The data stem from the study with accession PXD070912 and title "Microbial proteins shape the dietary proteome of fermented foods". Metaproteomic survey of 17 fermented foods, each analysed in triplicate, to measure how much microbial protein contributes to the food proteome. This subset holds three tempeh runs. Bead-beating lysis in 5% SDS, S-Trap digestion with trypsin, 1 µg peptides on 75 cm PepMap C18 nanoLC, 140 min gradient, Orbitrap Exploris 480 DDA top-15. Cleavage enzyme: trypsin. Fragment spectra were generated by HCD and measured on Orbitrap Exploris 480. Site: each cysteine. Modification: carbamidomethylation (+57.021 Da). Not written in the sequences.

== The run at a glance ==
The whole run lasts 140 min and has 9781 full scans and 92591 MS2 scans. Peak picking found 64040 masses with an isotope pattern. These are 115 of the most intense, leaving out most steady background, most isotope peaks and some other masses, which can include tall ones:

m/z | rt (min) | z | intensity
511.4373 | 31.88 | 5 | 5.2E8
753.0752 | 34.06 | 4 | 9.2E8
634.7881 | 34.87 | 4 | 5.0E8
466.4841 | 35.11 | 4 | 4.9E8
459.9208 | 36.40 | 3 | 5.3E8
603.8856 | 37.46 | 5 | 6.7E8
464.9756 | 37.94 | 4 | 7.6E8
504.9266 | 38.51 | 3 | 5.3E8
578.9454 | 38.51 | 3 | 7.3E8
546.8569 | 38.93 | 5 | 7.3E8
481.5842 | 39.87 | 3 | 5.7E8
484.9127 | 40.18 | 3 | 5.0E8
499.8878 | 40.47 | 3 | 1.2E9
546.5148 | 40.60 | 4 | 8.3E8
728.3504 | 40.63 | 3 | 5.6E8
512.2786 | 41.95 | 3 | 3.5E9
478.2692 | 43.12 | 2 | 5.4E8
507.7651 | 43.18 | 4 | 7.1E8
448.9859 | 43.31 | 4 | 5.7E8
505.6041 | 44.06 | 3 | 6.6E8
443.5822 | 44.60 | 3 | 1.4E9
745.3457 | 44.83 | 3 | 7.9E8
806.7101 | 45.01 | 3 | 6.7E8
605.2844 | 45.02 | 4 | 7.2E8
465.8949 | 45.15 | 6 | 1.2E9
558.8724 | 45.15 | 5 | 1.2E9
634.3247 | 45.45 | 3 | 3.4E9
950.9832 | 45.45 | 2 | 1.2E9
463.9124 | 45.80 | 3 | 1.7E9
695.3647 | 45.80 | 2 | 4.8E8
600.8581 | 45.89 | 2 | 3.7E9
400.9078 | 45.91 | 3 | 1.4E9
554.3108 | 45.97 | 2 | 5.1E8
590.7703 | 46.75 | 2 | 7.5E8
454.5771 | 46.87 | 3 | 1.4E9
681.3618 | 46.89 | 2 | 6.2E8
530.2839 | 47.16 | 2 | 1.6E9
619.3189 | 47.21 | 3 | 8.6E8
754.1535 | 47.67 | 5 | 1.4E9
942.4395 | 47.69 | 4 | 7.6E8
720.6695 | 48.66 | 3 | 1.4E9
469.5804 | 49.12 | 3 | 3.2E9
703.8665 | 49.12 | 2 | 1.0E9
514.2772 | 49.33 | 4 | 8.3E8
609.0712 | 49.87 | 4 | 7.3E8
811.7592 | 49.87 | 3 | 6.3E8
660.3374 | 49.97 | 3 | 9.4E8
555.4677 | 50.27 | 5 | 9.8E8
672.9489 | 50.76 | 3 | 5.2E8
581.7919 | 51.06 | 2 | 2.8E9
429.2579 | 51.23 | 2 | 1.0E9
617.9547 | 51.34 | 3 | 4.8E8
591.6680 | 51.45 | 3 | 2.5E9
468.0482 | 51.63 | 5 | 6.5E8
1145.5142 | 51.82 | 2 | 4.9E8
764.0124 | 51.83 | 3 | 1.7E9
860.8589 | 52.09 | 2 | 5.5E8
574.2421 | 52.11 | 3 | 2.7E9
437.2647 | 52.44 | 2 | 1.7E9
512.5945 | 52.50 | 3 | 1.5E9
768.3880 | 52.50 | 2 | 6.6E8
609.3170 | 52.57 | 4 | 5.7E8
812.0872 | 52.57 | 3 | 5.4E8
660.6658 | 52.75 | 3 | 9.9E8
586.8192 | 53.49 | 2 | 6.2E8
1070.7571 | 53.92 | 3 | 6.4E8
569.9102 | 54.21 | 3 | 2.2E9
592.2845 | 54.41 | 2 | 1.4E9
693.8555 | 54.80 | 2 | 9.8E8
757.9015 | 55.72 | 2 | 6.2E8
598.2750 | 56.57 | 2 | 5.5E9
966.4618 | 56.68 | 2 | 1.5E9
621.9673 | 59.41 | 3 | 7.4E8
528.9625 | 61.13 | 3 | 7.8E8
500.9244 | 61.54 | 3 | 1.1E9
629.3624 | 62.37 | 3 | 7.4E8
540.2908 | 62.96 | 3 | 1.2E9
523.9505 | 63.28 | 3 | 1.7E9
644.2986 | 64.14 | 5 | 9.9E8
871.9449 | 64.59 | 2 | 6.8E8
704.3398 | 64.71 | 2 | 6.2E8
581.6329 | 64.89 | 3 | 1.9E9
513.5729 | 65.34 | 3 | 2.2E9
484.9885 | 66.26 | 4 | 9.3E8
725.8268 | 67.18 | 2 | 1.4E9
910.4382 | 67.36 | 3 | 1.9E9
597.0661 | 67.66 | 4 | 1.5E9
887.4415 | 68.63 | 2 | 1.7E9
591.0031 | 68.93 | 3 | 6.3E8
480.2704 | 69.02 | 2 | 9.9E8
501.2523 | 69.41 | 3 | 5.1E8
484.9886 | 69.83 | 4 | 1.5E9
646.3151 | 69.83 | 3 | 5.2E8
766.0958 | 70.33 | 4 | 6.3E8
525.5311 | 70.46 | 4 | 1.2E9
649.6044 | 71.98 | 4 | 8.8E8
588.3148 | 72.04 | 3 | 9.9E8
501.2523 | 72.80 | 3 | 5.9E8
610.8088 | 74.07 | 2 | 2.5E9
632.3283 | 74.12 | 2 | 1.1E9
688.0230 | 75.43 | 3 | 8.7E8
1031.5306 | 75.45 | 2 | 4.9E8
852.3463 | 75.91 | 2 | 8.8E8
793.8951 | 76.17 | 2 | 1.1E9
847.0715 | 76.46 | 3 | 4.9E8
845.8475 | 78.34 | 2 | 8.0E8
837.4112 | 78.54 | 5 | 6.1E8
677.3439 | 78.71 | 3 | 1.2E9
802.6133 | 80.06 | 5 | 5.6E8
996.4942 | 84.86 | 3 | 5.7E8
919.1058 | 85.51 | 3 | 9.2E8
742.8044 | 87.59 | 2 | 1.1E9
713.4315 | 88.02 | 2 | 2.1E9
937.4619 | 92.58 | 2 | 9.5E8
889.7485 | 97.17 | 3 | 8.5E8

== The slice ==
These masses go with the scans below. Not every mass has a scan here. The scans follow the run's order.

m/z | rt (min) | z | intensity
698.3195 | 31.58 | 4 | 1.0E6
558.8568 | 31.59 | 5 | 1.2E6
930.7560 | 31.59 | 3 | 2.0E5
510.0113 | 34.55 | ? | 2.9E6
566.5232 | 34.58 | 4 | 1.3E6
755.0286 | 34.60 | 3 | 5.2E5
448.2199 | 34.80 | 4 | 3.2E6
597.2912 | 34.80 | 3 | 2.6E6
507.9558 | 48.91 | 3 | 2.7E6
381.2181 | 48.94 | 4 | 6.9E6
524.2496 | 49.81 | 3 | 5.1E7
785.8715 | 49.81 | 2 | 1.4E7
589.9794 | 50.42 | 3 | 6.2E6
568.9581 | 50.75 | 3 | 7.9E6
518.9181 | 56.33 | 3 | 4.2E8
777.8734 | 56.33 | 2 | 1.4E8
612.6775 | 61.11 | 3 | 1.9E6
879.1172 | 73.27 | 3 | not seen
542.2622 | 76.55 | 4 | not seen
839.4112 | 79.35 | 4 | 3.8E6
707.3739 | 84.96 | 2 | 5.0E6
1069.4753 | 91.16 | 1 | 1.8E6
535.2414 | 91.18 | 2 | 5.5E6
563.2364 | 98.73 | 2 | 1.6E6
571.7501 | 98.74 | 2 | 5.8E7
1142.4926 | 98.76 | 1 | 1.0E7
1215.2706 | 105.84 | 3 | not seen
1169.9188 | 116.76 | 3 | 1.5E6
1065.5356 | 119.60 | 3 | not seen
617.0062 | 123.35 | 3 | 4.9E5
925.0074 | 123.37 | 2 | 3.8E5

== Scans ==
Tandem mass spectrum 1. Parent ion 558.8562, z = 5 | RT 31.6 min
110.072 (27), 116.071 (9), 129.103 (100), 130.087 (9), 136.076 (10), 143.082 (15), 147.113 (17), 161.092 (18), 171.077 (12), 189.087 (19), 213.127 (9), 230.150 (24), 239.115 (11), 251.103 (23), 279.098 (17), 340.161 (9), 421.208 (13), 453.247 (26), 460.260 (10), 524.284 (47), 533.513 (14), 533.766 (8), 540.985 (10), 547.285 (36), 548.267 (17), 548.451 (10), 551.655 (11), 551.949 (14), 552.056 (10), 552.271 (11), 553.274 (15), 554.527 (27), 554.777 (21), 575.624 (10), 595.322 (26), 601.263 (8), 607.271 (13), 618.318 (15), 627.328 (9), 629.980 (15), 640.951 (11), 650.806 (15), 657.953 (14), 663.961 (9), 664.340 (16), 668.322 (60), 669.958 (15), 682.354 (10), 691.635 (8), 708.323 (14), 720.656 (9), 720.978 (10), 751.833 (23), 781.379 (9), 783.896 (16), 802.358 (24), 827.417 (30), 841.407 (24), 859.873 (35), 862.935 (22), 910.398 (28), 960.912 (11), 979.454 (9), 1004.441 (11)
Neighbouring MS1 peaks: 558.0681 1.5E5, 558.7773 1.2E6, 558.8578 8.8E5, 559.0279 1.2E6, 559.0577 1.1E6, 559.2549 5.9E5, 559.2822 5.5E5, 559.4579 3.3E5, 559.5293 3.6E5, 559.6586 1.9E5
Putative peptide: HTTIAASTSTTDTSDANHHPTTEHEK - 0.99
Fragment ions: y1 at 147.113, y7 at 841.407, y7²⁺ at 421.208, y11²⁺ at 650.806, y12²⁺ at 708.323, y13²⁺ at 751.833, y14²⁺ at 802.358, y15²⁺ at 859.873, y16²⁺ at 910.398, y16³⁺ at 607.271, y17³⁺ at 640.951, y18²⁺ at 1004.441, y18³⁺ at 669.958, b2 at 239.115, b3 at 340.161, b4 at 453.247, b5 at 524.284, b6 at 595.322, b7 at 682.354, y1-H2O at 129.103, y1-NH3 at 130.087, b7-H2O at 664.340, Imm-H at 110.072

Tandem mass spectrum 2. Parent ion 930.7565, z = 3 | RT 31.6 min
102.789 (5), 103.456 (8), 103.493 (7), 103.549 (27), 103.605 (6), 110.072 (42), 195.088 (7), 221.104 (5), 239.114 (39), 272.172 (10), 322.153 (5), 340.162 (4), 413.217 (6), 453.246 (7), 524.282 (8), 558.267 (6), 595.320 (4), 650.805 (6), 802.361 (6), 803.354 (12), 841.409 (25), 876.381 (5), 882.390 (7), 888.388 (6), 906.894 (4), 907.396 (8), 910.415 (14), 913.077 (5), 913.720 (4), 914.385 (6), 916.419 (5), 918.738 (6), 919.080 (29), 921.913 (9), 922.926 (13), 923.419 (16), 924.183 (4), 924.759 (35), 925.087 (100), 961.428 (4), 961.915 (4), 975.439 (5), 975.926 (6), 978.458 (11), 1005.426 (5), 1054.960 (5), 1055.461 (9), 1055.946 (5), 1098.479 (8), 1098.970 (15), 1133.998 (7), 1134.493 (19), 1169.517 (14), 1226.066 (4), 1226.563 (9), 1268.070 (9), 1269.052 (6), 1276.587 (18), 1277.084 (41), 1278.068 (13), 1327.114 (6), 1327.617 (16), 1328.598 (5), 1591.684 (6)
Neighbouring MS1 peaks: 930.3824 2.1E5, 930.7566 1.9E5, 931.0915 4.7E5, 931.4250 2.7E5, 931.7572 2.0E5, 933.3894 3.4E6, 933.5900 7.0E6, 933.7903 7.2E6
Same neutral mass as scan 1, at another charge and at about the same time. The peaks in common include scan 1's b2, b3, b4, b5, b6, y7, y11²⁺ and y14²⁺.
Putative peptide: HTTIAASTSTTDTSDANHHPTTEHEK - 0.99
Fragment ions: y3 at 413.217, y5²⁺ at 322.153, y7 at 841.409, y8 at 978.458, y9²⁺ at 558.267, y11²⁺ at 650.805, y14²⁺ at 802.361, y19²⁺ at 1054.960, y20²⁺ at 1098.479, y21²⁺ at 1133.998, y22²⁺ at 1169.517, y23²⁺ at 1226.066, y24²⁺ at 1276.587, y25²⁺ at 1327.114, b2 at 239.114, b3 at 340.162, b4 at 453.246, b5 at 524.282, b6 at 595.320, b18²⁺ at 906.894, b19²⁺ at 975.439, y8-NH3 at 961.428, y24-NH3²⁺ at 1268.070, b2-H2O at 221.104, p-H2O³⁺ at 924.759, p-NH3³⁺ at 925.087, Imm-H at 110.072, b18²⁺ 13C at 907.396, y19²⁺ 13C at 1055.461, y23²⁺ 13C at 1226.563, y24²⁺ 13C at 1277.084, y25²⁺ 13C at 1327.617

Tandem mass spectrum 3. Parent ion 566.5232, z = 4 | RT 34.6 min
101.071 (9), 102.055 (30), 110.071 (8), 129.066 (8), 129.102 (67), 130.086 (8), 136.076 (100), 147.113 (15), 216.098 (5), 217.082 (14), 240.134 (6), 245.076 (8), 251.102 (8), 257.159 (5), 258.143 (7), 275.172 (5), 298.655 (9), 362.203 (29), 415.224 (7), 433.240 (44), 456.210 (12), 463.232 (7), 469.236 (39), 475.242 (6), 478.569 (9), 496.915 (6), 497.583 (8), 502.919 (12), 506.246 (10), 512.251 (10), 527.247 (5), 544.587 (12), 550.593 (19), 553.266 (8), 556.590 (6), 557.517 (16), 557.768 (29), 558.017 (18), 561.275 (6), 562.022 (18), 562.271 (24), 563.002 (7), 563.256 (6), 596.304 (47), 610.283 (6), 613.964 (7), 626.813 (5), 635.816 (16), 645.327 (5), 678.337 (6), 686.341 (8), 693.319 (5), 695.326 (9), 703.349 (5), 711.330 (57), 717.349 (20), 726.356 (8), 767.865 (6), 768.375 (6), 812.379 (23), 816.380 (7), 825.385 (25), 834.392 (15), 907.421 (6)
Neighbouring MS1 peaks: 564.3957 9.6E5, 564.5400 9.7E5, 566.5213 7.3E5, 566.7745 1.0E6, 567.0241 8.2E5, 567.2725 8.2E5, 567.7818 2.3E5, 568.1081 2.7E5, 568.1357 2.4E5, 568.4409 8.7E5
Putative peptide: ETKDATKEKAGEYTDYASQK - 0.90
Fragment ions: y1 at 147.113, y2 at 275.172, y3 at 362.203, y4 at 433.240, y5 at 596.304, y5²⁺ at 298.655, y6 at 711.330, y7 at 812.379, y18³⁺ at 678.337, b13²⁺ at 726.356, b15²⁺ at 834.392, y1-H2O at 129.102, y1-NH3 at 130.086, y2-H2O at 257.159, y2-NH3 at 258.143, y6-H2O at 693.319, b4-H2O at 456.210, b5-H2O at 527.247, b12-H2O²⁺ at 635.816, b13-H2O²⁺ at 717.349, b15-H2O²⁺ at 825.385, a1 at 102.055, p-H2O⁴⁺ at 562.022, p-NH3⁴⁺ at 562.271, int AG at 129.066, int SQ at 216.098, int TD at 217.082, Imm-Q at 101.071, Imm-Y at 136.076

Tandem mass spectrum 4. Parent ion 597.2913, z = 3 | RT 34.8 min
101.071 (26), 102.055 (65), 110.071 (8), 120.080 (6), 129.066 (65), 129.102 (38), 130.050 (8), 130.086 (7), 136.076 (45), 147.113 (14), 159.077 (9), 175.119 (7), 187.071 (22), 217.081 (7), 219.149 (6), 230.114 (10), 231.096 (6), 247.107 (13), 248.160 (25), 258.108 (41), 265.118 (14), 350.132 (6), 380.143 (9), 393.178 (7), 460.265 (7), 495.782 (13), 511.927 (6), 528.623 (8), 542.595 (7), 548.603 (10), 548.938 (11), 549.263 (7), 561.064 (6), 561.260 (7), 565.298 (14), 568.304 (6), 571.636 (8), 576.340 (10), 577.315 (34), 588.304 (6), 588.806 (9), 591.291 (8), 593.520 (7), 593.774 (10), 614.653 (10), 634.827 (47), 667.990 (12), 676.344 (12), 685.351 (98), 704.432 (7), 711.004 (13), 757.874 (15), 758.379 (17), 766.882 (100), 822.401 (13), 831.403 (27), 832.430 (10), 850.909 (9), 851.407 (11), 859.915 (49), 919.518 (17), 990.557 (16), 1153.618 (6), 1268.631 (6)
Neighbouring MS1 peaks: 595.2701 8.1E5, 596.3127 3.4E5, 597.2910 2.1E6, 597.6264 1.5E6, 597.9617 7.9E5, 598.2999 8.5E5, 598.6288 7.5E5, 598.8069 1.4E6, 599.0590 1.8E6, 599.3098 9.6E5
Putative peptide: AGEYTDYASQKAKETK - 0.99
Fragment ions: y1 at 147.113, y2 at 248.160, y5 at 576.340, y6 at 704.432, y8 at 919.518, y8²⁺ at 460.265, y9 at 990.557, y9²⁺ at 495.782, y10 at 1153.618, y10²⁺ at 577.315, y11²⁺ at 634.827, y12²⁺ at 685.351, y13²⁺ at 766.882, y14²⁺ at 831.403, y15²⁺ at 859.915, b2 at 129.066, b3 at 258.108, y1-H2O at 129.102, y1-NH3 at 130.086, y10-H2O²⁺ at 568.304, y12-H2O²⁺ at 676.344, y13-H2O²⁺ at 757.874, y14-H2O²⁺ at 822.401, y15-H2O²⁺ at 850.909, y15-NH3²⁺ at 851.407, a2 at 101.071, a3 at 230.114, p-H2O³⁺ at 591.291, int AS at 159.077, int GE at 187.071, int TD at 217.081, int ET at 231.096, int YT-H2O at 247.107, int YT at 265.118, int GEY at 350.132, int YTD at 380.143, Imm-E at 102.055, Imm-Y at 136.076, y13-H2O²⁺ 13C at 758.379

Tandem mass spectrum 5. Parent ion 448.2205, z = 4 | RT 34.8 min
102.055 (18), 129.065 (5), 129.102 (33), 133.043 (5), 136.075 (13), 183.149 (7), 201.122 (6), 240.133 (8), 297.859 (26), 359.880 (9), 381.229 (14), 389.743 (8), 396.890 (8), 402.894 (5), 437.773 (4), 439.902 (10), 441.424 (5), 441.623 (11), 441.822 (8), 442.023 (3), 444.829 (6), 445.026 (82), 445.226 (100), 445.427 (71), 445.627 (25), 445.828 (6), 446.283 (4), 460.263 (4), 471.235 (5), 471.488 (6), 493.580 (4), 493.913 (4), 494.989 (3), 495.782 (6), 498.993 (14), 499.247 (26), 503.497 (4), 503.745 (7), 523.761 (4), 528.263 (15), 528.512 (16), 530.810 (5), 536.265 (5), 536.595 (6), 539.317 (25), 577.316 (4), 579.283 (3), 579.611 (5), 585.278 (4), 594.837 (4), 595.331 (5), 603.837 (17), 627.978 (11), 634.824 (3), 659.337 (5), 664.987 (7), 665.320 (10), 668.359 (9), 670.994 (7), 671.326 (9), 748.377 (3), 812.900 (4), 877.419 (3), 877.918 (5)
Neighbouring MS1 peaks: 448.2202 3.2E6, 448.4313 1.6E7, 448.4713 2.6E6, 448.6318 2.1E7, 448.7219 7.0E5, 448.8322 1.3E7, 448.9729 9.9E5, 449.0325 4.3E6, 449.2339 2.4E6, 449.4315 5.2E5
Same neutral mass as scan 4, in a different charge state and at about the same time. Shared peaks include that scan's b2, y8²⁺, y9²⁺, y10²⁺ and y11²⁺.
Putative peptide: AGEYTDYASQKAKETK - 0.90
Fragment ions: y8²⁺ at 460.263, y9²⁺ at 495.782, y10²⁺ at 577.316, y11²⁺ at 634.824, b2 at 129.065, y1-H2O at 129.102, Imm-E at 102.055, Imm-Y at 136.075

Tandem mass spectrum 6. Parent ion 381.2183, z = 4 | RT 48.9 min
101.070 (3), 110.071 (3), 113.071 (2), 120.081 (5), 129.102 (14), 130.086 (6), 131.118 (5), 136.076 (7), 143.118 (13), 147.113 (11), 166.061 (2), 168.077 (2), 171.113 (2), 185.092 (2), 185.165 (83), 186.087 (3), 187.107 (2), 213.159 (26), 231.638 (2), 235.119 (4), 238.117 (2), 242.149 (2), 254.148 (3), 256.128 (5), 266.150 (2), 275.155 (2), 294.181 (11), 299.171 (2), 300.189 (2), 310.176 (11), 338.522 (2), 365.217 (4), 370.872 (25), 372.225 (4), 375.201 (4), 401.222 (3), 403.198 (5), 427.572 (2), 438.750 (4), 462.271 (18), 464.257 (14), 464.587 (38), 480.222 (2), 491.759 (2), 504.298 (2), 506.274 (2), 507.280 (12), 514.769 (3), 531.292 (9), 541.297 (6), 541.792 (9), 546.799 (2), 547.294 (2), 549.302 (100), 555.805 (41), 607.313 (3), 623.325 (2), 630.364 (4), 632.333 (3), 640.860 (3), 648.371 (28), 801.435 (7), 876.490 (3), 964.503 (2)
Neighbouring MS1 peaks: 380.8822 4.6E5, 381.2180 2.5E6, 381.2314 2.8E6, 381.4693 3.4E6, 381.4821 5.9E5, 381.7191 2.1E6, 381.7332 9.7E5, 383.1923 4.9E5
Putative peptide: IQGIPHLRPAEYK - 0.99
Fragment ions: y1 at 147.113, y2 at 310.176, y5 at 607.313, y7 at 876.490, y7²⁺ at 438.750, y8²⁺ at 507.280, y8³⁺ at 338.522, y9²⁺ at 555.805, y9³⁺ at 370.872, y11²⁺ at 640.860, y11³⁺ at 427.572, b2 at 242.149, b3 at 299.171, y1-H2O at 129.102, y1-NH3 at 130.086, y9-H2O²⁺ at 546.799, y9-NH3²⁺ at 547.294, Imm-Q at 101.070, Imm-H at 110.071, Imm-Y at 136.076

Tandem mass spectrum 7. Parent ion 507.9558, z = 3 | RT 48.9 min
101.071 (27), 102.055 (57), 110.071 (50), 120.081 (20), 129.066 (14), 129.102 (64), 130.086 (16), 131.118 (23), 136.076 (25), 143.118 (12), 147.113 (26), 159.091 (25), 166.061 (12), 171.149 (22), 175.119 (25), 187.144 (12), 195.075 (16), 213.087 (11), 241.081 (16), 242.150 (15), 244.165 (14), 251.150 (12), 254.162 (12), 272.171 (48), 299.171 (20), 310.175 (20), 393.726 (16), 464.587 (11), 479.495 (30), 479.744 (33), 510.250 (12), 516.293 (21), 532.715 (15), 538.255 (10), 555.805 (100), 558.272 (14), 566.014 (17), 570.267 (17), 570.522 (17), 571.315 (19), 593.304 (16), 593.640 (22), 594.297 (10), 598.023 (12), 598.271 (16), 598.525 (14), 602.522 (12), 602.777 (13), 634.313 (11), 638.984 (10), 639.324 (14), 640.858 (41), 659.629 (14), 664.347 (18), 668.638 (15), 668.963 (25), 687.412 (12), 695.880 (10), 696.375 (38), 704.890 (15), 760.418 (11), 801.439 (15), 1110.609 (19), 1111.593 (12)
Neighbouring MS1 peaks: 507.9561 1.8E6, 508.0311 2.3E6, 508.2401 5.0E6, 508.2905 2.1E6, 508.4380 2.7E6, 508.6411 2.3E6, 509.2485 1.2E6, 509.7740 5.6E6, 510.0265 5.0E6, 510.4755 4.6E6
The same neutral mass as scan 6, in a different charge state and at about the same time. Recurring here: scan 6's b2, b3, y1, y2, y9²⁺ and y11²⁺.
Putative peptide: IQGIPHLRPAEYK - 0.99
Fragment ions: y1 at 147.113, y2 at 310.175, y4 at 510.250, y9 at 1110.609, y9²⁺ at 555.805, y11²⁺ at 640.858, y12²⁺ at 704.890, b2 at 242.150, b3 at 299.171, y1-H2O at 129.102, y1-NH3 at 130.086, y12-H2O²⁺ at 695.880, y12-NH3²⁺ at 696.375, Imm-Q at 101.071, Imm-E at 102.055, Imm-H at 110.071, Imm-Y at 136.076

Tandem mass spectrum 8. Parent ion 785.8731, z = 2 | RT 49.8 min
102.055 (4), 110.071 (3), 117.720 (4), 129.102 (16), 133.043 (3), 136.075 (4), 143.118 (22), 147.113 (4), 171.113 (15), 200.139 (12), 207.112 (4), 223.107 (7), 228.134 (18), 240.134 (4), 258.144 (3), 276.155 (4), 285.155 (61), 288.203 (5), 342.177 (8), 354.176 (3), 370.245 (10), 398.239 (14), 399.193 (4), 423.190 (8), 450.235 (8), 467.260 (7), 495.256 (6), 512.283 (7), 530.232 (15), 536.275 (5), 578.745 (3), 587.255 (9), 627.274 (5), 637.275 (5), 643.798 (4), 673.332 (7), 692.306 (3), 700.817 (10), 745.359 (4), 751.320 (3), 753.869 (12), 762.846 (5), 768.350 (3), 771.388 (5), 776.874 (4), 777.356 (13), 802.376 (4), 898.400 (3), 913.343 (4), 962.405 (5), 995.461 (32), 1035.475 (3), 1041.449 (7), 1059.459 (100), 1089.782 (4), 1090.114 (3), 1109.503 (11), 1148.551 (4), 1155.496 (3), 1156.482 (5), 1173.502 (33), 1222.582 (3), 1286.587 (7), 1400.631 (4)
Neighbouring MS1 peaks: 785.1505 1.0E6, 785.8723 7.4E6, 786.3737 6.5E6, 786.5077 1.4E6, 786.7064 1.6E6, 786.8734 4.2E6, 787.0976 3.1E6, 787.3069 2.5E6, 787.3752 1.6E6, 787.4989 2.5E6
Putative peptide: GINLNPCEHIM[Oxidation]EK - 0.99
Fragment ions: y1 at 147.113, y2 at 276.155, y3 at 423.190, y4 at 536.275, y5 at 673.332, y6 at 802.376, y7 at 962.405, y8 at 1059.459, y8²⁺ at 530.232, y9 at 1173.502, y9²⁺ at 587.255, y10 at 1286.587, y10²⁺ at 643.798, y11 at 1400.631, y11²⁺ at 700.817, b2 at 171.113, b3 at 285.155, b4 at 398.239, b5 at 512.283, b8 at 898.400, b9 at 1035.475, b10 at 1148.551, y1-H2O at 129.102, y2-H2O at 258.144, y8-CH4SO at 995.461, y8-H2O at 1041.449, y9-CH4SO at 1109.503, y9-H2O at 1155.496, y9-NH3 at 1156.482, y9-NH3²⁺ at 578.745, y10-CH4SO at 1222.582, y11-NH3²⁺ at 692.306, b5-NH3 at 495.256, a2 at 143.118, a4 at 370.245, p-CH4SO²⁺ at 753.869, p-NH3²⁺ at 777.356, int IN-CO at 200.139, int IN at 228.134, int NLN at 342.177, int PCEHI at 637.275, Imm-E at 102.055, Imm-H at 110.071, Imm-C(cam) at 133.043

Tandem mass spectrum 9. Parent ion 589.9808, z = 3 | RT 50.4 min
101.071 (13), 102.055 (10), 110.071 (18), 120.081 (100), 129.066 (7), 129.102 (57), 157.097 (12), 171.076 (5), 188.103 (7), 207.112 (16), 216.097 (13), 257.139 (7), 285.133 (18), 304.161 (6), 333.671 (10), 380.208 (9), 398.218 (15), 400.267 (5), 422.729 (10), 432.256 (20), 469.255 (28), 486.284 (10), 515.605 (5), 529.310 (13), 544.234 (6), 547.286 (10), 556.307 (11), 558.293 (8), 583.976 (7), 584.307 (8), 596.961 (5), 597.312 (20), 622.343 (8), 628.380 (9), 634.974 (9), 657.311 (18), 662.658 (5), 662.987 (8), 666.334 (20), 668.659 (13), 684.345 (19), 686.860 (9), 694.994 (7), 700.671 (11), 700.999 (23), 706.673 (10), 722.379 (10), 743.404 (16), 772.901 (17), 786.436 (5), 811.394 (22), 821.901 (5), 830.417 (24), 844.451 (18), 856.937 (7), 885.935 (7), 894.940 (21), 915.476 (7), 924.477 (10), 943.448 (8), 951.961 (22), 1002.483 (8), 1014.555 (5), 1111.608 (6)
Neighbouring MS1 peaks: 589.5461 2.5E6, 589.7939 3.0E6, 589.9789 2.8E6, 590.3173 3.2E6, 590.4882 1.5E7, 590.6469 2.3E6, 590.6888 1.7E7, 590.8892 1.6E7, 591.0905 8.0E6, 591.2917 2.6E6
Putative peptide: KGENDLPGLTDVEKPR - 0.99
Fragment ions: y3 at 400.267, y4 at 529.310, y5 at 628.380, y6 at 743.404, y7 at 844.451, y7²⁺ at 422.729, y9 at 1014.555, y10 at 1111.608, y10²⁺ at 556.307, b5 at 544.234, b8 at 811.394, b9 at 924.477, p-H2O³⁺ at 583.976, p-NH3³⁺ at 584.307, Imm-E at 102.055
Likely interfering peptide: HFLAQSFNTNEDTAEKLRSPDDERK, charge 5, m/z 590.49; its peaks: b2 at 285.133, b3 at 398.218, y3 at 432.256, b4 at 469.255, y4 at 547.286, b5 at 597.312, b6 at 684.345

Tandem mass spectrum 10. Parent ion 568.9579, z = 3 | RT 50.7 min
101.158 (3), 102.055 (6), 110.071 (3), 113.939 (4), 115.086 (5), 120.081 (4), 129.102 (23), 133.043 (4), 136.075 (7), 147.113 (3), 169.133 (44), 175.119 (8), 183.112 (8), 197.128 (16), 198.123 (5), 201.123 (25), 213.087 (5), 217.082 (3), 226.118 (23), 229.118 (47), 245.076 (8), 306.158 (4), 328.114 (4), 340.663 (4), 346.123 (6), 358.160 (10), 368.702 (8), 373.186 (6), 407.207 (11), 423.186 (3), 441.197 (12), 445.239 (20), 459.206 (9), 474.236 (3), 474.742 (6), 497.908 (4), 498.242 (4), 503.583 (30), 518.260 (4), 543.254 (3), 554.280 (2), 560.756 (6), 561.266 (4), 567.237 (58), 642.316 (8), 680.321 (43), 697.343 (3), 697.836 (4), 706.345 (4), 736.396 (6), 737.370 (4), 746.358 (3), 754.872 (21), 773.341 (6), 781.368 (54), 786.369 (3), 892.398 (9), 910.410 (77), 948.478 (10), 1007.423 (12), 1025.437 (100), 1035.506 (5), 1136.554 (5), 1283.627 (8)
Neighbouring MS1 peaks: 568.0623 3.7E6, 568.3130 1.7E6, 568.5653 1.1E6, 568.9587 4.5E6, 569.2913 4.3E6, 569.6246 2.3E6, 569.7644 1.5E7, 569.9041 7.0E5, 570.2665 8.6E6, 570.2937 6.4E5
Putative peptide: PVPQFTSPDYKPSNK - 0.98
Fragment ions: y1 at 147.113, y4 at 445.239, y6 at 736.396, y6²⁺ at 368.702, y8 at 948.478, y8²⁺ at 474.742, y9 at 1035.506, y9²⁺ at 518.260, y10 at 1136.554, y11 at 1283.627, y11²⁺ at 642.316, y12²⁺ at 706.345, y13²⁺ at 754.872, y13³⁺ at 503.583, b2 at 197.128, y1-H2O at 129.102, y12-H2O²⁺ at 697.343, y12-NH3²⁺ at 697.836, y13-NH3²⁺ at 746.358, a2 at 169.133, int PQF at 373.186, int PQFT at 474.236, int PQFTS at 561.266, Imm-F at 120.081, Imm-Y at 136.075

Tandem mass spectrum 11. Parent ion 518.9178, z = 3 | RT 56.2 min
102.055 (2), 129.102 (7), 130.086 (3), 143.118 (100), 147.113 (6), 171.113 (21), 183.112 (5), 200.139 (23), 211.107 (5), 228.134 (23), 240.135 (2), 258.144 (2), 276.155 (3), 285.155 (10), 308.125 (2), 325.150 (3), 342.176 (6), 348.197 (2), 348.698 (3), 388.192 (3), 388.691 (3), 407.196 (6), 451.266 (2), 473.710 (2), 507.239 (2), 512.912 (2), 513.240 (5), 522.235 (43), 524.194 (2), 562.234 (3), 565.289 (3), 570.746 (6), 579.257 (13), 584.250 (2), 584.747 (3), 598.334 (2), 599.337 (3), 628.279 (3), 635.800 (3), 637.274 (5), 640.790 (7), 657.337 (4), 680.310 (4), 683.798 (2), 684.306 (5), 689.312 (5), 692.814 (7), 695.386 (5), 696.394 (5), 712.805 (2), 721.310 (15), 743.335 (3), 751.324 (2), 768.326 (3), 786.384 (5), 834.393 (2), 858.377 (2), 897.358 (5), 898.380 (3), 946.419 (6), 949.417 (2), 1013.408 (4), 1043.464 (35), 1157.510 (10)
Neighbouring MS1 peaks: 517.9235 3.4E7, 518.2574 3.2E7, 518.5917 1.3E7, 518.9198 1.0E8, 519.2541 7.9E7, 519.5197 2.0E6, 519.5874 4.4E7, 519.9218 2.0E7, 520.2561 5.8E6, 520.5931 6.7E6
Compared with scan 8, this peptide measures about 16.00 Da lighter. The peaks in common include scan 8's b2, b3, y1 and y2. Moved by the same mass: that scan's y3 to 407.196, y5 to 657.337, y6 to 786.384, y7 to 946.419, y8 to 1043.464.
Putative peptide: GINLNPCEHIMEK - 0.99
Fragment ions: y1 at 147.113, y2 at 276.155, y3 at 407.196, y5 at 657.337, y6 at 786.384, y7 at 946.419, y7²⁺ at 473.710, y8 at 1043.464, y8²⁺ at 522.235, y9 at 1157.510, y9²⁺ at 579.257, y10²⁺ at 635.800, y11²⁺ at 692.814, b2 at 171.113, b3 at 285.155, y1-H2O at 129.102, y1-NH3 at 130.086, y2-H2O at 258.144, y9-NH3²⁺ at 570.746, y11-NH3²⁺ at 684.306, a2 at 143.118, p-H2O³⁺ at 512.912, p-NH3³⁺ at 513.240, int IN-CO at 200.139, int IN at 228.134, int NLN at 342.176, int PCEH at 524.194, int PCEHI at 637.274, Imm-E at 102.055
Likely interfering peptide: VREDENNPFYLR, charge 3, m/z 517.92; its peaks: y3 at 451.266, y4 at 598.334, y5 at 695.386, b6 at 743.335

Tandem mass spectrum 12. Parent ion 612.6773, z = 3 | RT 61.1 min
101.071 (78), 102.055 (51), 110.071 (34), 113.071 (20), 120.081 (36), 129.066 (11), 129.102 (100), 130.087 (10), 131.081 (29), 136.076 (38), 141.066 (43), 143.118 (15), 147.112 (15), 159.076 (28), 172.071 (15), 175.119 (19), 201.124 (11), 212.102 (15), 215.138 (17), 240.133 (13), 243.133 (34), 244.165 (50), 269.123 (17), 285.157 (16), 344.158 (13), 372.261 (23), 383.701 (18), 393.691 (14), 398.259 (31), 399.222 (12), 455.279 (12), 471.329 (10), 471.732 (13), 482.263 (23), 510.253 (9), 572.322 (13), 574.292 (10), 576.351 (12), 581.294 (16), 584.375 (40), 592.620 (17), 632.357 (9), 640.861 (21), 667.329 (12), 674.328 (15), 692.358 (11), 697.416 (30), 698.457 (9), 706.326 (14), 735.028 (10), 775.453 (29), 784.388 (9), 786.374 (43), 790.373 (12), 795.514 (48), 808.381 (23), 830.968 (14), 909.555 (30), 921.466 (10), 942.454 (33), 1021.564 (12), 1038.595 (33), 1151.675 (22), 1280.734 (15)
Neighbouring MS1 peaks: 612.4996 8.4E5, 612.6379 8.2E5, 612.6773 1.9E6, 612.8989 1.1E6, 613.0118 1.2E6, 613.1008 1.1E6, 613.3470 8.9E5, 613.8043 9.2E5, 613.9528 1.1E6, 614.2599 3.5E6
Putative peptide: GTQGVIEIENPNLVKPK - 0.99
Fragment ions: y1 at 147.112, y2 at 244.165, y3 at 372.261, y4 at 471.329, y6 at 698.457, y7 at 795.514, y7²⁺ at 398.259, y8 at 909.555, y8²⁺ at 455.279, y9 at 1038.595, y10 at 1151.675, y10²⁺ at 576.351, y11 at 1280.734, y11²⁺ at 640.861, y12²⁺ at 697.416, y14²⁺ at 775.453, b2 at 159.076, b4 at 344.158, y1-H2O at 129.102, y1-NH3 at 130.087, y9-NH3 at 1021.564, y11-NH3²⁺ at 632.357, y15-NH3²⁺ at 830.968, b2-H2O at 141.066, b3-H2O at 269.123, a2 at 131.081, int QGV at 285.157, int GVIE at 399.222, Imm-Q at 101.071, Imm-E at 102.055

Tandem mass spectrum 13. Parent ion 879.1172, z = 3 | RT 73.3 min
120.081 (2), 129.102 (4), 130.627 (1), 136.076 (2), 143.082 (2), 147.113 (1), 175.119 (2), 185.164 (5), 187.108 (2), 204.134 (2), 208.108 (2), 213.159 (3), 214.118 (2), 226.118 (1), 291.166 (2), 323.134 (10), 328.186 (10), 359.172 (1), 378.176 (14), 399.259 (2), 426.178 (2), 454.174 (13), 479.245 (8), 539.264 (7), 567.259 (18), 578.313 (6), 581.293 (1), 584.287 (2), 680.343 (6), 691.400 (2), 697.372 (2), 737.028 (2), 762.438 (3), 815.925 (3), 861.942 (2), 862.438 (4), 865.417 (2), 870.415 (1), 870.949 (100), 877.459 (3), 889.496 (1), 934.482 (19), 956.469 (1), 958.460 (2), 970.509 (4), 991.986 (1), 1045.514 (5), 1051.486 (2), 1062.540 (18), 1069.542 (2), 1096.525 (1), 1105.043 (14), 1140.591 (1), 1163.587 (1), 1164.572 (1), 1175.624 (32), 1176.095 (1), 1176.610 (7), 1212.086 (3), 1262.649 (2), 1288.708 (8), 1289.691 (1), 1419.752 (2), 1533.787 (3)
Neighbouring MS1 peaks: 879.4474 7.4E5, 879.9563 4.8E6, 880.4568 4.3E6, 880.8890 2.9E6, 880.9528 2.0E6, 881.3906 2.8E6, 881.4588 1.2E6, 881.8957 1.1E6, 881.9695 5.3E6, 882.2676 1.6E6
Putative peptide: AAAAGGVTTVVDMPLNN[Deamidated]YPTTVSKEK - 0.35; alternatively AAAAGGVTTVVDMPLN[Deamidated]NYPTTVSKEK - 0.25; alternatively AAAAGGVTTVVDMPLNNYPTTVSKEK isolated at M+1 - 0.10
The 1 Da shift has two readings: isotope or deamidation.
Fragment ions, taking the likeliest candidate: y1 at 147.113, y6 at 691.400, y8 at 889.496, y10²⁺ at 584.287, y19²⁺ at 1069.542, y22²⁺ at 1176.095, b2 at 143.082, b3 at 214.118, y1-H2O at 129.102, b8-H2O at 581.293, Imm-Y at 136.076

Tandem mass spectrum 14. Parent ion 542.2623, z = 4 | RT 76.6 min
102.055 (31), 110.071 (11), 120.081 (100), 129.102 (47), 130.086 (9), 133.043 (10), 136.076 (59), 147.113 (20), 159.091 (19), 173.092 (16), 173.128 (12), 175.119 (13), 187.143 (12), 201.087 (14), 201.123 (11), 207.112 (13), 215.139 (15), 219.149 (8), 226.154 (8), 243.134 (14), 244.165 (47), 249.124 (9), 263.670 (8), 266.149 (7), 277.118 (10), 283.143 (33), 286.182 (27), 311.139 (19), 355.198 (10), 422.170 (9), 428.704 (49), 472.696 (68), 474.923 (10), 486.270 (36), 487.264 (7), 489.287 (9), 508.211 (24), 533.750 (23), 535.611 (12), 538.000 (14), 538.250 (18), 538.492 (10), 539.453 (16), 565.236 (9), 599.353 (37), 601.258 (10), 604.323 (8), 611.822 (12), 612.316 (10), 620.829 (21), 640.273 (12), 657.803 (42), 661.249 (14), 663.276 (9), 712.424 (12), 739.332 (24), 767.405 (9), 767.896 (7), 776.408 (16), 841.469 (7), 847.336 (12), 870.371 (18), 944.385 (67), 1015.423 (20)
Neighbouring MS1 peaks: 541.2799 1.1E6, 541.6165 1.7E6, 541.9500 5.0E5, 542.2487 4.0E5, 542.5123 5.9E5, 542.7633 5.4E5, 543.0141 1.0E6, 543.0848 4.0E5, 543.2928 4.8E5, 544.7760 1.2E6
Putative peptide: SGKNVLLEFYAPWCGHCK - 0.99
Fragment ions: y1 at 147.113, y5 at 661.249, y6 at 847.336, y7 at 944.385, y7²⁺ at 472.696, y8 at 1015.423, y8²⁺ at 508.211, y10²⁺ at 663.276, b5 at 486.270, b6 at 599.353, b7 at 712.424, b8 at 841.469, b11²⁺ at 611.822, y1-H2O at 129.102, y1-NH3 at 130.086, p-NH3⁴⁺ at 538.000, int LE-CO at 215.139, int LE at 243.134, int EF-CO at 249.124, int EF at 277.118, int FY-CO at 283.143, int FY at 311.139, Imm-E at 102.055, Imm-H at 110.071, Imm-F at 120.081, Imm-C(cam) at 133.043, Imm-Y at 136.076, Imm-W at 159.091, p-NH3⁴⁺ 13C at 538.250

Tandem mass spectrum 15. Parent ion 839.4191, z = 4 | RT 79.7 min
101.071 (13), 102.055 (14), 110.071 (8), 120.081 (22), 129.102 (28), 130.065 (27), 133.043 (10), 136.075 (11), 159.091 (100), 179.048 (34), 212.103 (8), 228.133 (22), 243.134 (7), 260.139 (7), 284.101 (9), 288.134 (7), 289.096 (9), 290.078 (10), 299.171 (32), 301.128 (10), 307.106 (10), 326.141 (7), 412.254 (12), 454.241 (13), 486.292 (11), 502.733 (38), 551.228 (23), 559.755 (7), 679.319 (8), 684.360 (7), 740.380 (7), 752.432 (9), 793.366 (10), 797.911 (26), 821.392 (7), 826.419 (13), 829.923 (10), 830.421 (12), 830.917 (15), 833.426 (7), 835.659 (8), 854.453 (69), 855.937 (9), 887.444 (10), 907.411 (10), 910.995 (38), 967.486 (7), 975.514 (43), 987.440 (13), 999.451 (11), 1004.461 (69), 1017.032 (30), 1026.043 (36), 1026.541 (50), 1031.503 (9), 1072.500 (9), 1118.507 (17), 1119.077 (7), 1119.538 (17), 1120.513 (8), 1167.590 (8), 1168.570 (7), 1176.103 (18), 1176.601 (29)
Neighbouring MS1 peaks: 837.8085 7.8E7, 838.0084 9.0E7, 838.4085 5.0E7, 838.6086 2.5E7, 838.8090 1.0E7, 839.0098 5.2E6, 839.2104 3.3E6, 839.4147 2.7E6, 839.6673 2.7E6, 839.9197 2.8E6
Putative peptide: LNALKPDNRIESEGGLIETWNPNNKPFQC - 0.99
Fragment ions: y1 at 179.048, y2 at 307.106, y4 at 551.228, y5 at 679.319, y6 at 793.366, y7 at 907.411, y8 at 1004.461, y8²⁺ at 502.733, y9 at 1118.507, y9²⁺ at 559.755, b2 at 228.133, b3 at 299.171, b4 at 412.254, b7 at 752.432, b15²⁺ at 797.911, b16²⁺ at 854.453, b17²⁺ at 910.995, b18²⁺ at 975.514, b19²⁺ at 1026.043, b19³⁺ at 684.360, b20²⁺ at 1119.077, b21²⁺ at 1176.103, y2-H2O at 289.096, y2-NH3 at 290.078, y8-NH3 at 987.440, b19-H2O²⁺ at 1017.032, b21-NH3²⁺ at 1167.590, int NP at 212.103, int IE at 243.134, int TW-CO at 260.139, int TW at 288.134, int WN at 301.128, int PNNK at 454.241, Imm-Q at 101.071, Imm-E at 102.055, Imm-F at 120.081, Imm-C(cam) at 133.043, Imm-W at 159.091, b19²⁺ 13C at 1026.541, b21²⁺ 13C at 1176.601

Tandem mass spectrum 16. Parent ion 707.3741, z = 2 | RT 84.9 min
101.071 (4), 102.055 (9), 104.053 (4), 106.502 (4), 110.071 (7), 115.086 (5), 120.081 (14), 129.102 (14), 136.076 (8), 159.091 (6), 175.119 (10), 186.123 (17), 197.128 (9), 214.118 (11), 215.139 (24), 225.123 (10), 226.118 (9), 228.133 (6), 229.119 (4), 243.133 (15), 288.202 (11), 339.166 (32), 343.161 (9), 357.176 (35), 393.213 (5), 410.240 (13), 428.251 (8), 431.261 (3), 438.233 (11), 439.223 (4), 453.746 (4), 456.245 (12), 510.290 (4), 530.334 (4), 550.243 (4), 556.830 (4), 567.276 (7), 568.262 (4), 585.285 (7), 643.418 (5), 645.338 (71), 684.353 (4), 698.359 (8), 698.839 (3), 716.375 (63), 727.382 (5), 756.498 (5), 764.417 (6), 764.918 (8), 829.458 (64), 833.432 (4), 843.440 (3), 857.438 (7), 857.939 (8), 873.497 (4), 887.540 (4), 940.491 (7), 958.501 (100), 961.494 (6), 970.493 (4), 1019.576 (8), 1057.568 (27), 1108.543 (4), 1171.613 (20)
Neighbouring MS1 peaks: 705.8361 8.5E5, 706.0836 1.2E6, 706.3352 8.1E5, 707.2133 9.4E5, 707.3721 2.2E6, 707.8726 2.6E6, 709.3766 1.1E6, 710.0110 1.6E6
Putative peptide: ELNVELAPMEIR - 0.99
Fragment ions: y1 at 175.119, y2 at 288.202, y5 at 645.338, y6 at 716.375, y7 at 829.458, y8 at 958.501, y9 at 1057.568, y10 at 1171.613, b2 at 243.133, b3 at 357.176, b4 at 456.245, b5 at 585.285, y8-H2O at 940.491, b2-H2O at 225.123, b3-H2O at 339.166, b4-H2O at 438.233, b5-H2O at 567.276, b5-NH3 at 568.262, a1 at 102.055, a2 at 215.139, a4 at 428.251, int NV-CO at 186.123, int NV at 214.118, int LN at 228.133, int VE at 229.119, int NVE at 343.161, Imm-M at 104.053
Likely interfering peptide: TLNRNGLHLPSYSPYPQMIIVVQGK, charge 4, m/z 707.13; its peaks: y4 at 431.261, y7 at 756.498, y8 at 887.540, b9 at 1019.576

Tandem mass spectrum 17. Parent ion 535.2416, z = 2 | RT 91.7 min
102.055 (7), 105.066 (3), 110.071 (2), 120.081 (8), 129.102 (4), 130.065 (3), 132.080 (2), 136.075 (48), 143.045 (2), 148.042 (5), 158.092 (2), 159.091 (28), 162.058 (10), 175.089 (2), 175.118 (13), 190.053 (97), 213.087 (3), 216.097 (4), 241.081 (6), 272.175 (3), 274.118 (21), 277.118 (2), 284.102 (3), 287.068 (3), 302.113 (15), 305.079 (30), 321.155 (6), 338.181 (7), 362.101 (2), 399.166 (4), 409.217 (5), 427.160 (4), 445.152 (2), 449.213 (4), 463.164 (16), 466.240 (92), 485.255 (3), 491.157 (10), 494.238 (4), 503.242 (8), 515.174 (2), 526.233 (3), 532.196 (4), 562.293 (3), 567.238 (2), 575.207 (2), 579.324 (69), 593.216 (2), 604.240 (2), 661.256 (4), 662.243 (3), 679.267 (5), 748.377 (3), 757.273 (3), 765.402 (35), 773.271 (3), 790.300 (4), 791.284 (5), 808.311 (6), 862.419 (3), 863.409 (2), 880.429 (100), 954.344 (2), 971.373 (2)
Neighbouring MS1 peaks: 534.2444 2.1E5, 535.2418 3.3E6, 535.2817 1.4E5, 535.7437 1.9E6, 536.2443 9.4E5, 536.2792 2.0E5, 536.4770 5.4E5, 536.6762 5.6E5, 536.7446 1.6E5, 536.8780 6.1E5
Putative peptide: [Acetyl]-M[Oxidation]DWIGAYR - 0.99
Fragment ions: y1 at 175.118, y2 at 338.181, y3 at 409.217, y4 at 466.240, y5 at 579.324, y6 at 765.402, y7 at 880.429, b1 at 190.053, b2 at 305.079, b3 at 491.157, b4 at 604.240, y1-NH3 at 158.092, y2-NH3 at 321.155, y4-NH3 at 449.213, y5-NH3 at 562.293, y6-NH3 at 748.377, y7-H2O at 862.419, y7-NH3 at 863.409, b2-CH4SO at 241.081, b2-H2O at 287.068, b3-CH4SO at 427.160, a1 at 162.058, a3 at 463.164, p-CH4SO²⁺ at 503.242, p-H2O²⁺ at 526.233, int DW-CO at 274.118, int DW at 302.113, Imm-Y at 136.075, Imm-W at 159.091

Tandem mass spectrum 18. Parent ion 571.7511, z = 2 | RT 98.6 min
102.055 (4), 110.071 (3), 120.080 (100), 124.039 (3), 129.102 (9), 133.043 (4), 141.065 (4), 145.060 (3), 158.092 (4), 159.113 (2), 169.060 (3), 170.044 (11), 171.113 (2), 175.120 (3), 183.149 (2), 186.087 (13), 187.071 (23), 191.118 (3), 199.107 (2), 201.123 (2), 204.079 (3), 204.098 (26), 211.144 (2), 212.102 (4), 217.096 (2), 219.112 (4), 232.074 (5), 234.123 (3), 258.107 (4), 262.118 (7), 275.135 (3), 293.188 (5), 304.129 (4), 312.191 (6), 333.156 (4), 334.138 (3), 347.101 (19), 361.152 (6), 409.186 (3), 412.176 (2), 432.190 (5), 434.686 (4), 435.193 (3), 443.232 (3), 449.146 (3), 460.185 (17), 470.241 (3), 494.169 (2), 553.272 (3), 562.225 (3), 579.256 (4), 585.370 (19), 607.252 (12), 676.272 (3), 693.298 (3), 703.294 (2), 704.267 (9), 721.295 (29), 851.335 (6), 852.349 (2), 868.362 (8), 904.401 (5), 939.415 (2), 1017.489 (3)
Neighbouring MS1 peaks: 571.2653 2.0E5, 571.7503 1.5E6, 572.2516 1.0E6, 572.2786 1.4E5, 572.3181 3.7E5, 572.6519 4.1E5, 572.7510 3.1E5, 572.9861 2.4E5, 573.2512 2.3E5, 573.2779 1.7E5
Putative peptide: CADLFNFANA - 0.99
Fragment ions: y2 at 204.098, y3 at 275.135, b2 at 232.074, b3 at 347.101, b4 at 460.185, b5 at 607.252, b6 at 721.295, b7 at 868.362, y2-H2O at 186.087, y2-NH3 at 187.071, y3-NH3 at 258.107, b6-NH3 at 704.267, b7-NH3 at 851.335, a1 at 133.043, a2 at 204.079, a4 at 432.190, a5 at 579.256, a6 at 693.298, int FA-CO at 191.118, int FA at 219.112, int FN-CO at 234.123, int FN at 262.118, int NFA at 333.156, int FNF at 409.186, Imm-F at 120.080

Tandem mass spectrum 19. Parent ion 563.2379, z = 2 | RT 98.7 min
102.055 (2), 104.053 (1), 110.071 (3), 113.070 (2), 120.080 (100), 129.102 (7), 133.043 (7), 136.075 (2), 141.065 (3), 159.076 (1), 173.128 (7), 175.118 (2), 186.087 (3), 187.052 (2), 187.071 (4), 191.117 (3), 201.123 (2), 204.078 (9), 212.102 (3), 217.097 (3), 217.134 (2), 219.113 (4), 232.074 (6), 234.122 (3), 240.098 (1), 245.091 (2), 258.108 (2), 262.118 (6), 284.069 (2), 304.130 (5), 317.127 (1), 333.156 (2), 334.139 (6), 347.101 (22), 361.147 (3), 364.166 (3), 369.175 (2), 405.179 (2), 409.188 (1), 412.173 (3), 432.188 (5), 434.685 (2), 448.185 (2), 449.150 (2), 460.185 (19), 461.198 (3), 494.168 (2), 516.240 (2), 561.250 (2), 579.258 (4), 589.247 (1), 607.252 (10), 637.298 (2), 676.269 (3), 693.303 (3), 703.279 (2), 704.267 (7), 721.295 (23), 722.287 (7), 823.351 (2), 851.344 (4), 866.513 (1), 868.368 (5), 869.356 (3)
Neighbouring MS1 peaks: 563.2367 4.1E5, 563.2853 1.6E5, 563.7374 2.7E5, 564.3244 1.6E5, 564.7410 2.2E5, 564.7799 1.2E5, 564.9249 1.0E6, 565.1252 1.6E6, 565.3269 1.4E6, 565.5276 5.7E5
Against scan 18, this peptide measures about 17.03 Da lighter. Shared peaks include that scan's b2, b3, b4, b5, b6 and b7. Shifted by that mass: scan 18's y2 to 187.071, y3 to 258.108.
Putative peptide: CADLFNFAN[Ammonia-loss]A - 0.70
Fragment ions: y2 at 187.071, y3 at 258.108, y4 at 405.179, b2 at 232.074, b3 at 347.101, b4 at 460.185, b5 at 607.252, b6 at 721.295, b7 at 868.368, y3-H2O at 240.098, b5-H2O at 589.247, b6-H2O at 703.279, b6-NH3 at 704.267, b7-NH3 at 851.344, a1 at 133.043, a2 at 204.078, a4 at 432.188, a5 at 579.258, a6 at 693.303, int FA-CO at 191.117, int FA at 219.113, int FN-CO at 234.122, int FN at 262.118, int NFA at 333.156, int FNF at 409.188, Imm-F at 120.080

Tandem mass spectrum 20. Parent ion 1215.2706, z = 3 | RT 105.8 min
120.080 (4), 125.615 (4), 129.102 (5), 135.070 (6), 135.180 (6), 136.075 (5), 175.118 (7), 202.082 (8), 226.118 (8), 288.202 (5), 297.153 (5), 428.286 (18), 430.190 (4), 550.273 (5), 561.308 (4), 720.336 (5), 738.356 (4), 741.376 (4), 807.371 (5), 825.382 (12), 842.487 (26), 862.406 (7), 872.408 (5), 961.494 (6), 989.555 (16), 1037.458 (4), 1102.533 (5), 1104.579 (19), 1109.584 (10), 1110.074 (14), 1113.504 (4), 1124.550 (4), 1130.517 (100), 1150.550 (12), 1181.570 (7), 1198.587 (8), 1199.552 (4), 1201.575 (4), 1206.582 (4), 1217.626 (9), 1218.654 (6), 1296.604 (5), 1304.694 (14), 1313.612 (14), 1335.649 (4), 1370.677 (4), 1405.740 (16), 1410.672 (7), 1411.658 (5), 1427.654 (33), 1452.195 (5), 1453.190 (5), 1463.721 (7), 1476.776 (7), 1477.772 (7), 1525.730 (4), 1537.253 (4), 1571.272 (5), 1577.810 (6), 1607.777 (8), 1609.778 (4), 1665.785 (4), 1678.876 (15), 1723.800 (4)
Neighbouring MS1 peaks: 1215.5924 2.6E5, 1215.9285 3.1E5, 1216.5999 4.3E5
Putative peptide: SNLDPTIYGEQ[Deamidated]TSKITADALDLDGYTVDEALASR - 0.80; alternatively SNLDPTIYGEQTSKITADALDLDGYTVDEALASR isolated at M+1 - 0.10
The 1 Da shift has two readings: isotope or deamidation.
Fragment ions, taking the likeliest candidate: y1 at 175.118, y9 at 961.494, y10 at 1124.550, y11 at 1181.570, y12 at 1296.604, y26²⁺ at 1370.677, y27²⁺ at 1452.195, y30²⁺ at 1607.777, b2 at 202.082, b4 at 430.190, b7 at 741.376, y21-H2O²⁺ at 1110.074, b3-H2O at 297.153, Imm-Y at 136.075

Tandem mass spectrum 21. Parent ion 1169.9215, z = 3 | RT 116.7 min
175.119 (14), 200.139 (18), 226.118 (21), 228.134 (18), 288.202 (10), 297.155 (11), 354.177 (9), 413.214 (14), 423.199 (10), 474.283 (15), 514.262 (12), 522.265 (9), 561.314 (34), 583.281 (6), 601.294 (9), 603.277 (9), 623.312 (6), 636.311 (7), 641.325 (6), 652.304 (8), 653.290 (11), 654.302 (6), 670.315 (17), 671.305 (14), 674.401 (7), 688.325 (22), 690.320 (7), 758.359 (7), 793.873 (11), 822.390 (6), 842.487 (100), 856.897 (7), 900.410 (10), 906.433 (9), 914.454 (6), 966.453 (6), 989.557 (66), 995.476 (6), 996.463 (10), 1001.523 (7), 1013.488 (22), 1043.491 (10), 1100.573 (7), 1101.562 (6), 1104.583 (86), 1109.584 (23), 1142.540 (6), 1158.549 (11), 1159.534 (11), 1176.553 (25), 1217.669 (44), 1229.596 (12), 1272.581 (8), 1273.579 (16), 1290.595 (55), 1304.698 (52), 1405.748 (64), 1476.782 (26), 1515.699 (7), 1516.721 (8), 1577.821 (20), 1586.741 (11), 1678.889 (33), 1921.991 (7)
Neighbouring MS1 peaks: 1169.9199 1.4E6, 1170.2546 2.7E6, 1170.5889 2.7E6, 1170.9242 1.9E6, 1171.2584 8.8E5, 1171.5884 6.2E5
Putative peptide: NIGQTSSPDIYNPQAGSVTTATSLDFPALSWLR - 0.99
Fragment ions: y1 at 175.119, y2 at 288.202, y3 at 474.283, y4 at 561.314, y5 at 674.401, y7 at 842.487, y8 at 989.557, y9 at 1104.583, y10 at 1217.669, y11 at 1304.698, y12 at 1405.748, y13 at 1476.782, y14 at 1577.821, y15 at 1678.889, y18 at 1921.991, y21²⁺ at 1109.584, b2 at 228.134, b4 at 413.214, b5 at 514.262, b6 at 601.294, b7 at 688.325, b9 at 900.410, b10 at 1013.488, b11 at 1176.553, b12 at 1290.595, b14 at 1515.699, b15 at 1586.741, y21-H2O²⁺ at 1100.573, b6-H2O at 583.281, b7-H2O at 670.315, b7-NH3 at 671.305, b10-H2O at 995.476, b10-NH3 at 996.463, b11-H2O at 1158.549, b11-NH3 at 1159.534, b12-H2O at 1272.581, b12-NH3 at 1273.579, a2 at 200.139, int PQ at 226.118, int PQA at 297.155, int PQAG at 354.177, int PDIYN at 603.277

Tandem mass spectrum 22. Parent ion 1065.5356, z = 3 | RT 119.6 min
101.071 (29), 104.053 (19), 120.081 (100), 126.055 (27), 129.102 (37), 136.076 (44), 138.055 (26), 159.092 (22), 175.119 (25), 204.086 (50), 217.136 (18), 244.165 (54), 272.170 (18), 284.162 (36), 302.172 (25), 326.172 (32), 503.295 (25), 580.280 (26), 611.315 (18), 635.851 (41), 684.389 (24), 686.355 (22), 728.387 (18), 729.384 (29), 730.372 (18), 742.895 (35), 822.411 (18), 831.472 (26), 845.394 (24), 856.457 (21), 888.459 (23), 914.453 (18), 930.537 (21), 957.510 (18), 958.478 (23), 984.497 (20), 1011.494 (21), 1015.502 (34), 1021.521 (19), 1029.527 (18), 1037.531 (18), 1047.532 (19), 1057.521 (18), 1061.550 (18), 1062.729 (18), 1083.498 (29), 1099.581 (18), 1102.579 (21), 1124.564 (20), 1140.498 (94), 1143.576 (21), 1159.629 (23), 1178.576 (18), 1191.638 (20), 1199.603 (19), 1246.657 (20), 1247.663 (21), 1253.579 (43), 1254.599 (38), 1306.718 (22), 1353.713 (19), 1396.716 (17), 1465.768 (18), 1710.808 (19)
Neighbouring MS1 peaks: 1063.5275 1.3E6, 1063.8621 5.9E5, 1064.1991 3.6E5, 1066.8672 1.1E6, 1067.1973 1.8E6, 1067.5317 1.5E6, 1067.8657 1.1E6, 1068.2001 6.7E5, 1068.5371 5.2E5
Putative peptide: VAAATGGTVQTSVNNIIDEVLGTCEIFEER isolated at M+1 - 0.90
Fragment ions: y1 at 175.119, y4 at 580.280, y6 at 822.411, y8 at 1083.498, y9 at 1140.498, y10 at 1253.579, b9 at 728.387, b10 at 856.457, b11 at 957.510, b8-H2O at 611.315, Imm-Q at 101.071, Imm-F at 120.081, b9 13C at 729.384

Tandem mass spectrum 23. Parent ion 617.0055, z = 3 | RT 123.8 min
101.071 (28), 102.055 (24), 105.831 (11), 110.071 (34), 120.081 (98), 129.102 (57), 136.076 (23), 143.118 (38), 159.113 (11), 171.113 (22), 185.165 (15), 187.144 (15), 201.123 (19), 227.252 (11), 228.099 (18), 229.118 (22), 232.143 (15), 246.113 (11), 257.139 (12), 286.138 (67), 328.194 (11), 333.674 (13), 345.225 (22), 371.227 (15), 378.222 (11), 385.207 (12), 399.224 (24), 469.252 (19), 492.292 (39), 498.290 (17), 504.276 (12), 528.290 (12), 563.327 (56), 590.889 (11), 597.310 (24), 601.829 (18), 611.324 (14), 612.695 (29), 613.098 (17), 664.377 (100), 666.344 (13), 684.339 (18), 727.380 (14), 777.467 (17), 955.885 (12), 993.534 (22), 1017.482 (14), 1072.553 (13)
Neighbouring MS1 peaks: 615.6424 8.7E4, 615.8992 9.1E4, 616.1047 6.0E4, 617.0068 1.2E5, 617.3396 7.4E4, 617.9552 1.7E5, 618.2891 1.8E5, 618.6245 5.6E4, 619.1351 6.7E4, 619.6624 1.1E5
Putative peptide: GLDLVGSTLDTLTAFLGR - 0.99
Fragment ions: y2 at 232.143, y3 at 345.225, y4 at 492.292, y5 at 563.327, y6 at 664.377, y7 at 777.467, y9 at 993.534, b2 at 171.113, b3 at 286.138, b4 at 399.224, b5 at 498.290, b11 at 1072.553, y3-NH3 at 328.194, a2 at 143.118, a4 at 371.227, p-NH3³⁺ at 611.324, int LD-CO at 201.123, int LD at 229.118, int DLVG at 385.207, Imm-F at 120.081

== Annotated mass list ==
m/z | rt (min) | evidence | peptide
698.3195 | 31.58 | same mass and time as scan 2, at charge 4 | HTTIAASTSTTDTSDANHHPTTEHEK
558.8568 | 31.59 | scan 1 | HTTIAASTSTTDTSDANHHPTTEHEK
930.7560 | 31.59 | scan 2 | HTTIAASTSTTDTSDANHHPTTEHEK
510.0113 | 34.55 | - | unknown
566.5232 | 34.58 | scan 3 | ETKDATKEKAGEYTDYASQK
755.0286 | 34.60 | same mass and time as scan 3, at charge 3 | ETKDATKEKAGEYTDYASQK
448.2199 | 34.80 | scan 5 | AGEYTDYASQKAKETK
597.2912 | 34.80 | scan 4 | AGEYTDYASQKAKETK
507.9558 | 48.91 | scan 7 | IQGIPHLRPAEYK
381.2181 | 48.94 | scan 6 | IQGIPHLRPAEYK
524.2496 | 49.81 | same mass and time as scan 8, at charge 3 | GINLNPCEHIM[Oxidation]EK
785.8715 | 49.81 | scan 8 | GINLNPCEHIM[Oxidation]EK
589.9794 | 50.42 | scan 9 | KGENDLPGLTDVEKPR
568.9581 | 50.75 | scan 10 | PVPQFTSPDYKPSNK
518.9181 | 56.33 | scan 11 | GINLNPCEHIMEK
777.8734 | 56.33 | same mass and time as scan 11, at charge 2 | GINLNPCEHIMEK
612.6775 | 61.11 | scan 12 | GTQGVIEIENPNLVKPK
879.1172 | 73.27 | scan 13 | AAAAGGVTTVVDMPLNN[Deamidated]YPTTVSKEK (only a guess)
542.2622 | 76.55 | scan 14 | SGKNVLLEFYAPWCGHCK
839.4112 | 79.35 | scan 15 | LNALKPDNRIESEGGLIETWNPNNKPFQC
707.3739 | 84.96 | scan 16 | ELNVELAPMEIR
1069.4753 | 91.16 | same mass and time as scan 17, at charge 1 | [Acetyl]-M[Oxidation]DWIGAYR
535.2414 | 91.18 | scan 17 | [Acetyl]-M[Oxidation]DWIGAYR
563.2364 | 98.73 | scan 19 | CADLFNFAN[Ammonia-loss]A (uncertain)
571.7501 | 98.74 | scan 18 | CADLFNFANA
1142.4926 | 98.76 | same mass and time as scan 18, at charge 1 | CADLFNFANA
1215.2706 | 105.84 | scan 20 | SNLDPTIYGEQ[Deamidated]TSKITADALDLDGYTVDEALASR (uncertain)
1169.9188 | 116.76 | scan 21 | NIGQTSSPDIYNPQAGSVTTATSLDFPALSWLR
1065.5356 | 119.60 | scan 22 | VAAATGGTVQTSVNNIIDEVLGTCEIFEER isolated at M+1
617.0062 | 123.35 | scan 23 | GLDLVGSTLDTLTAFLGR
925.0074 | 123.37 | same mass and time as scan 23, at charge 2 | GLDLVGSTLDTLTAFLGR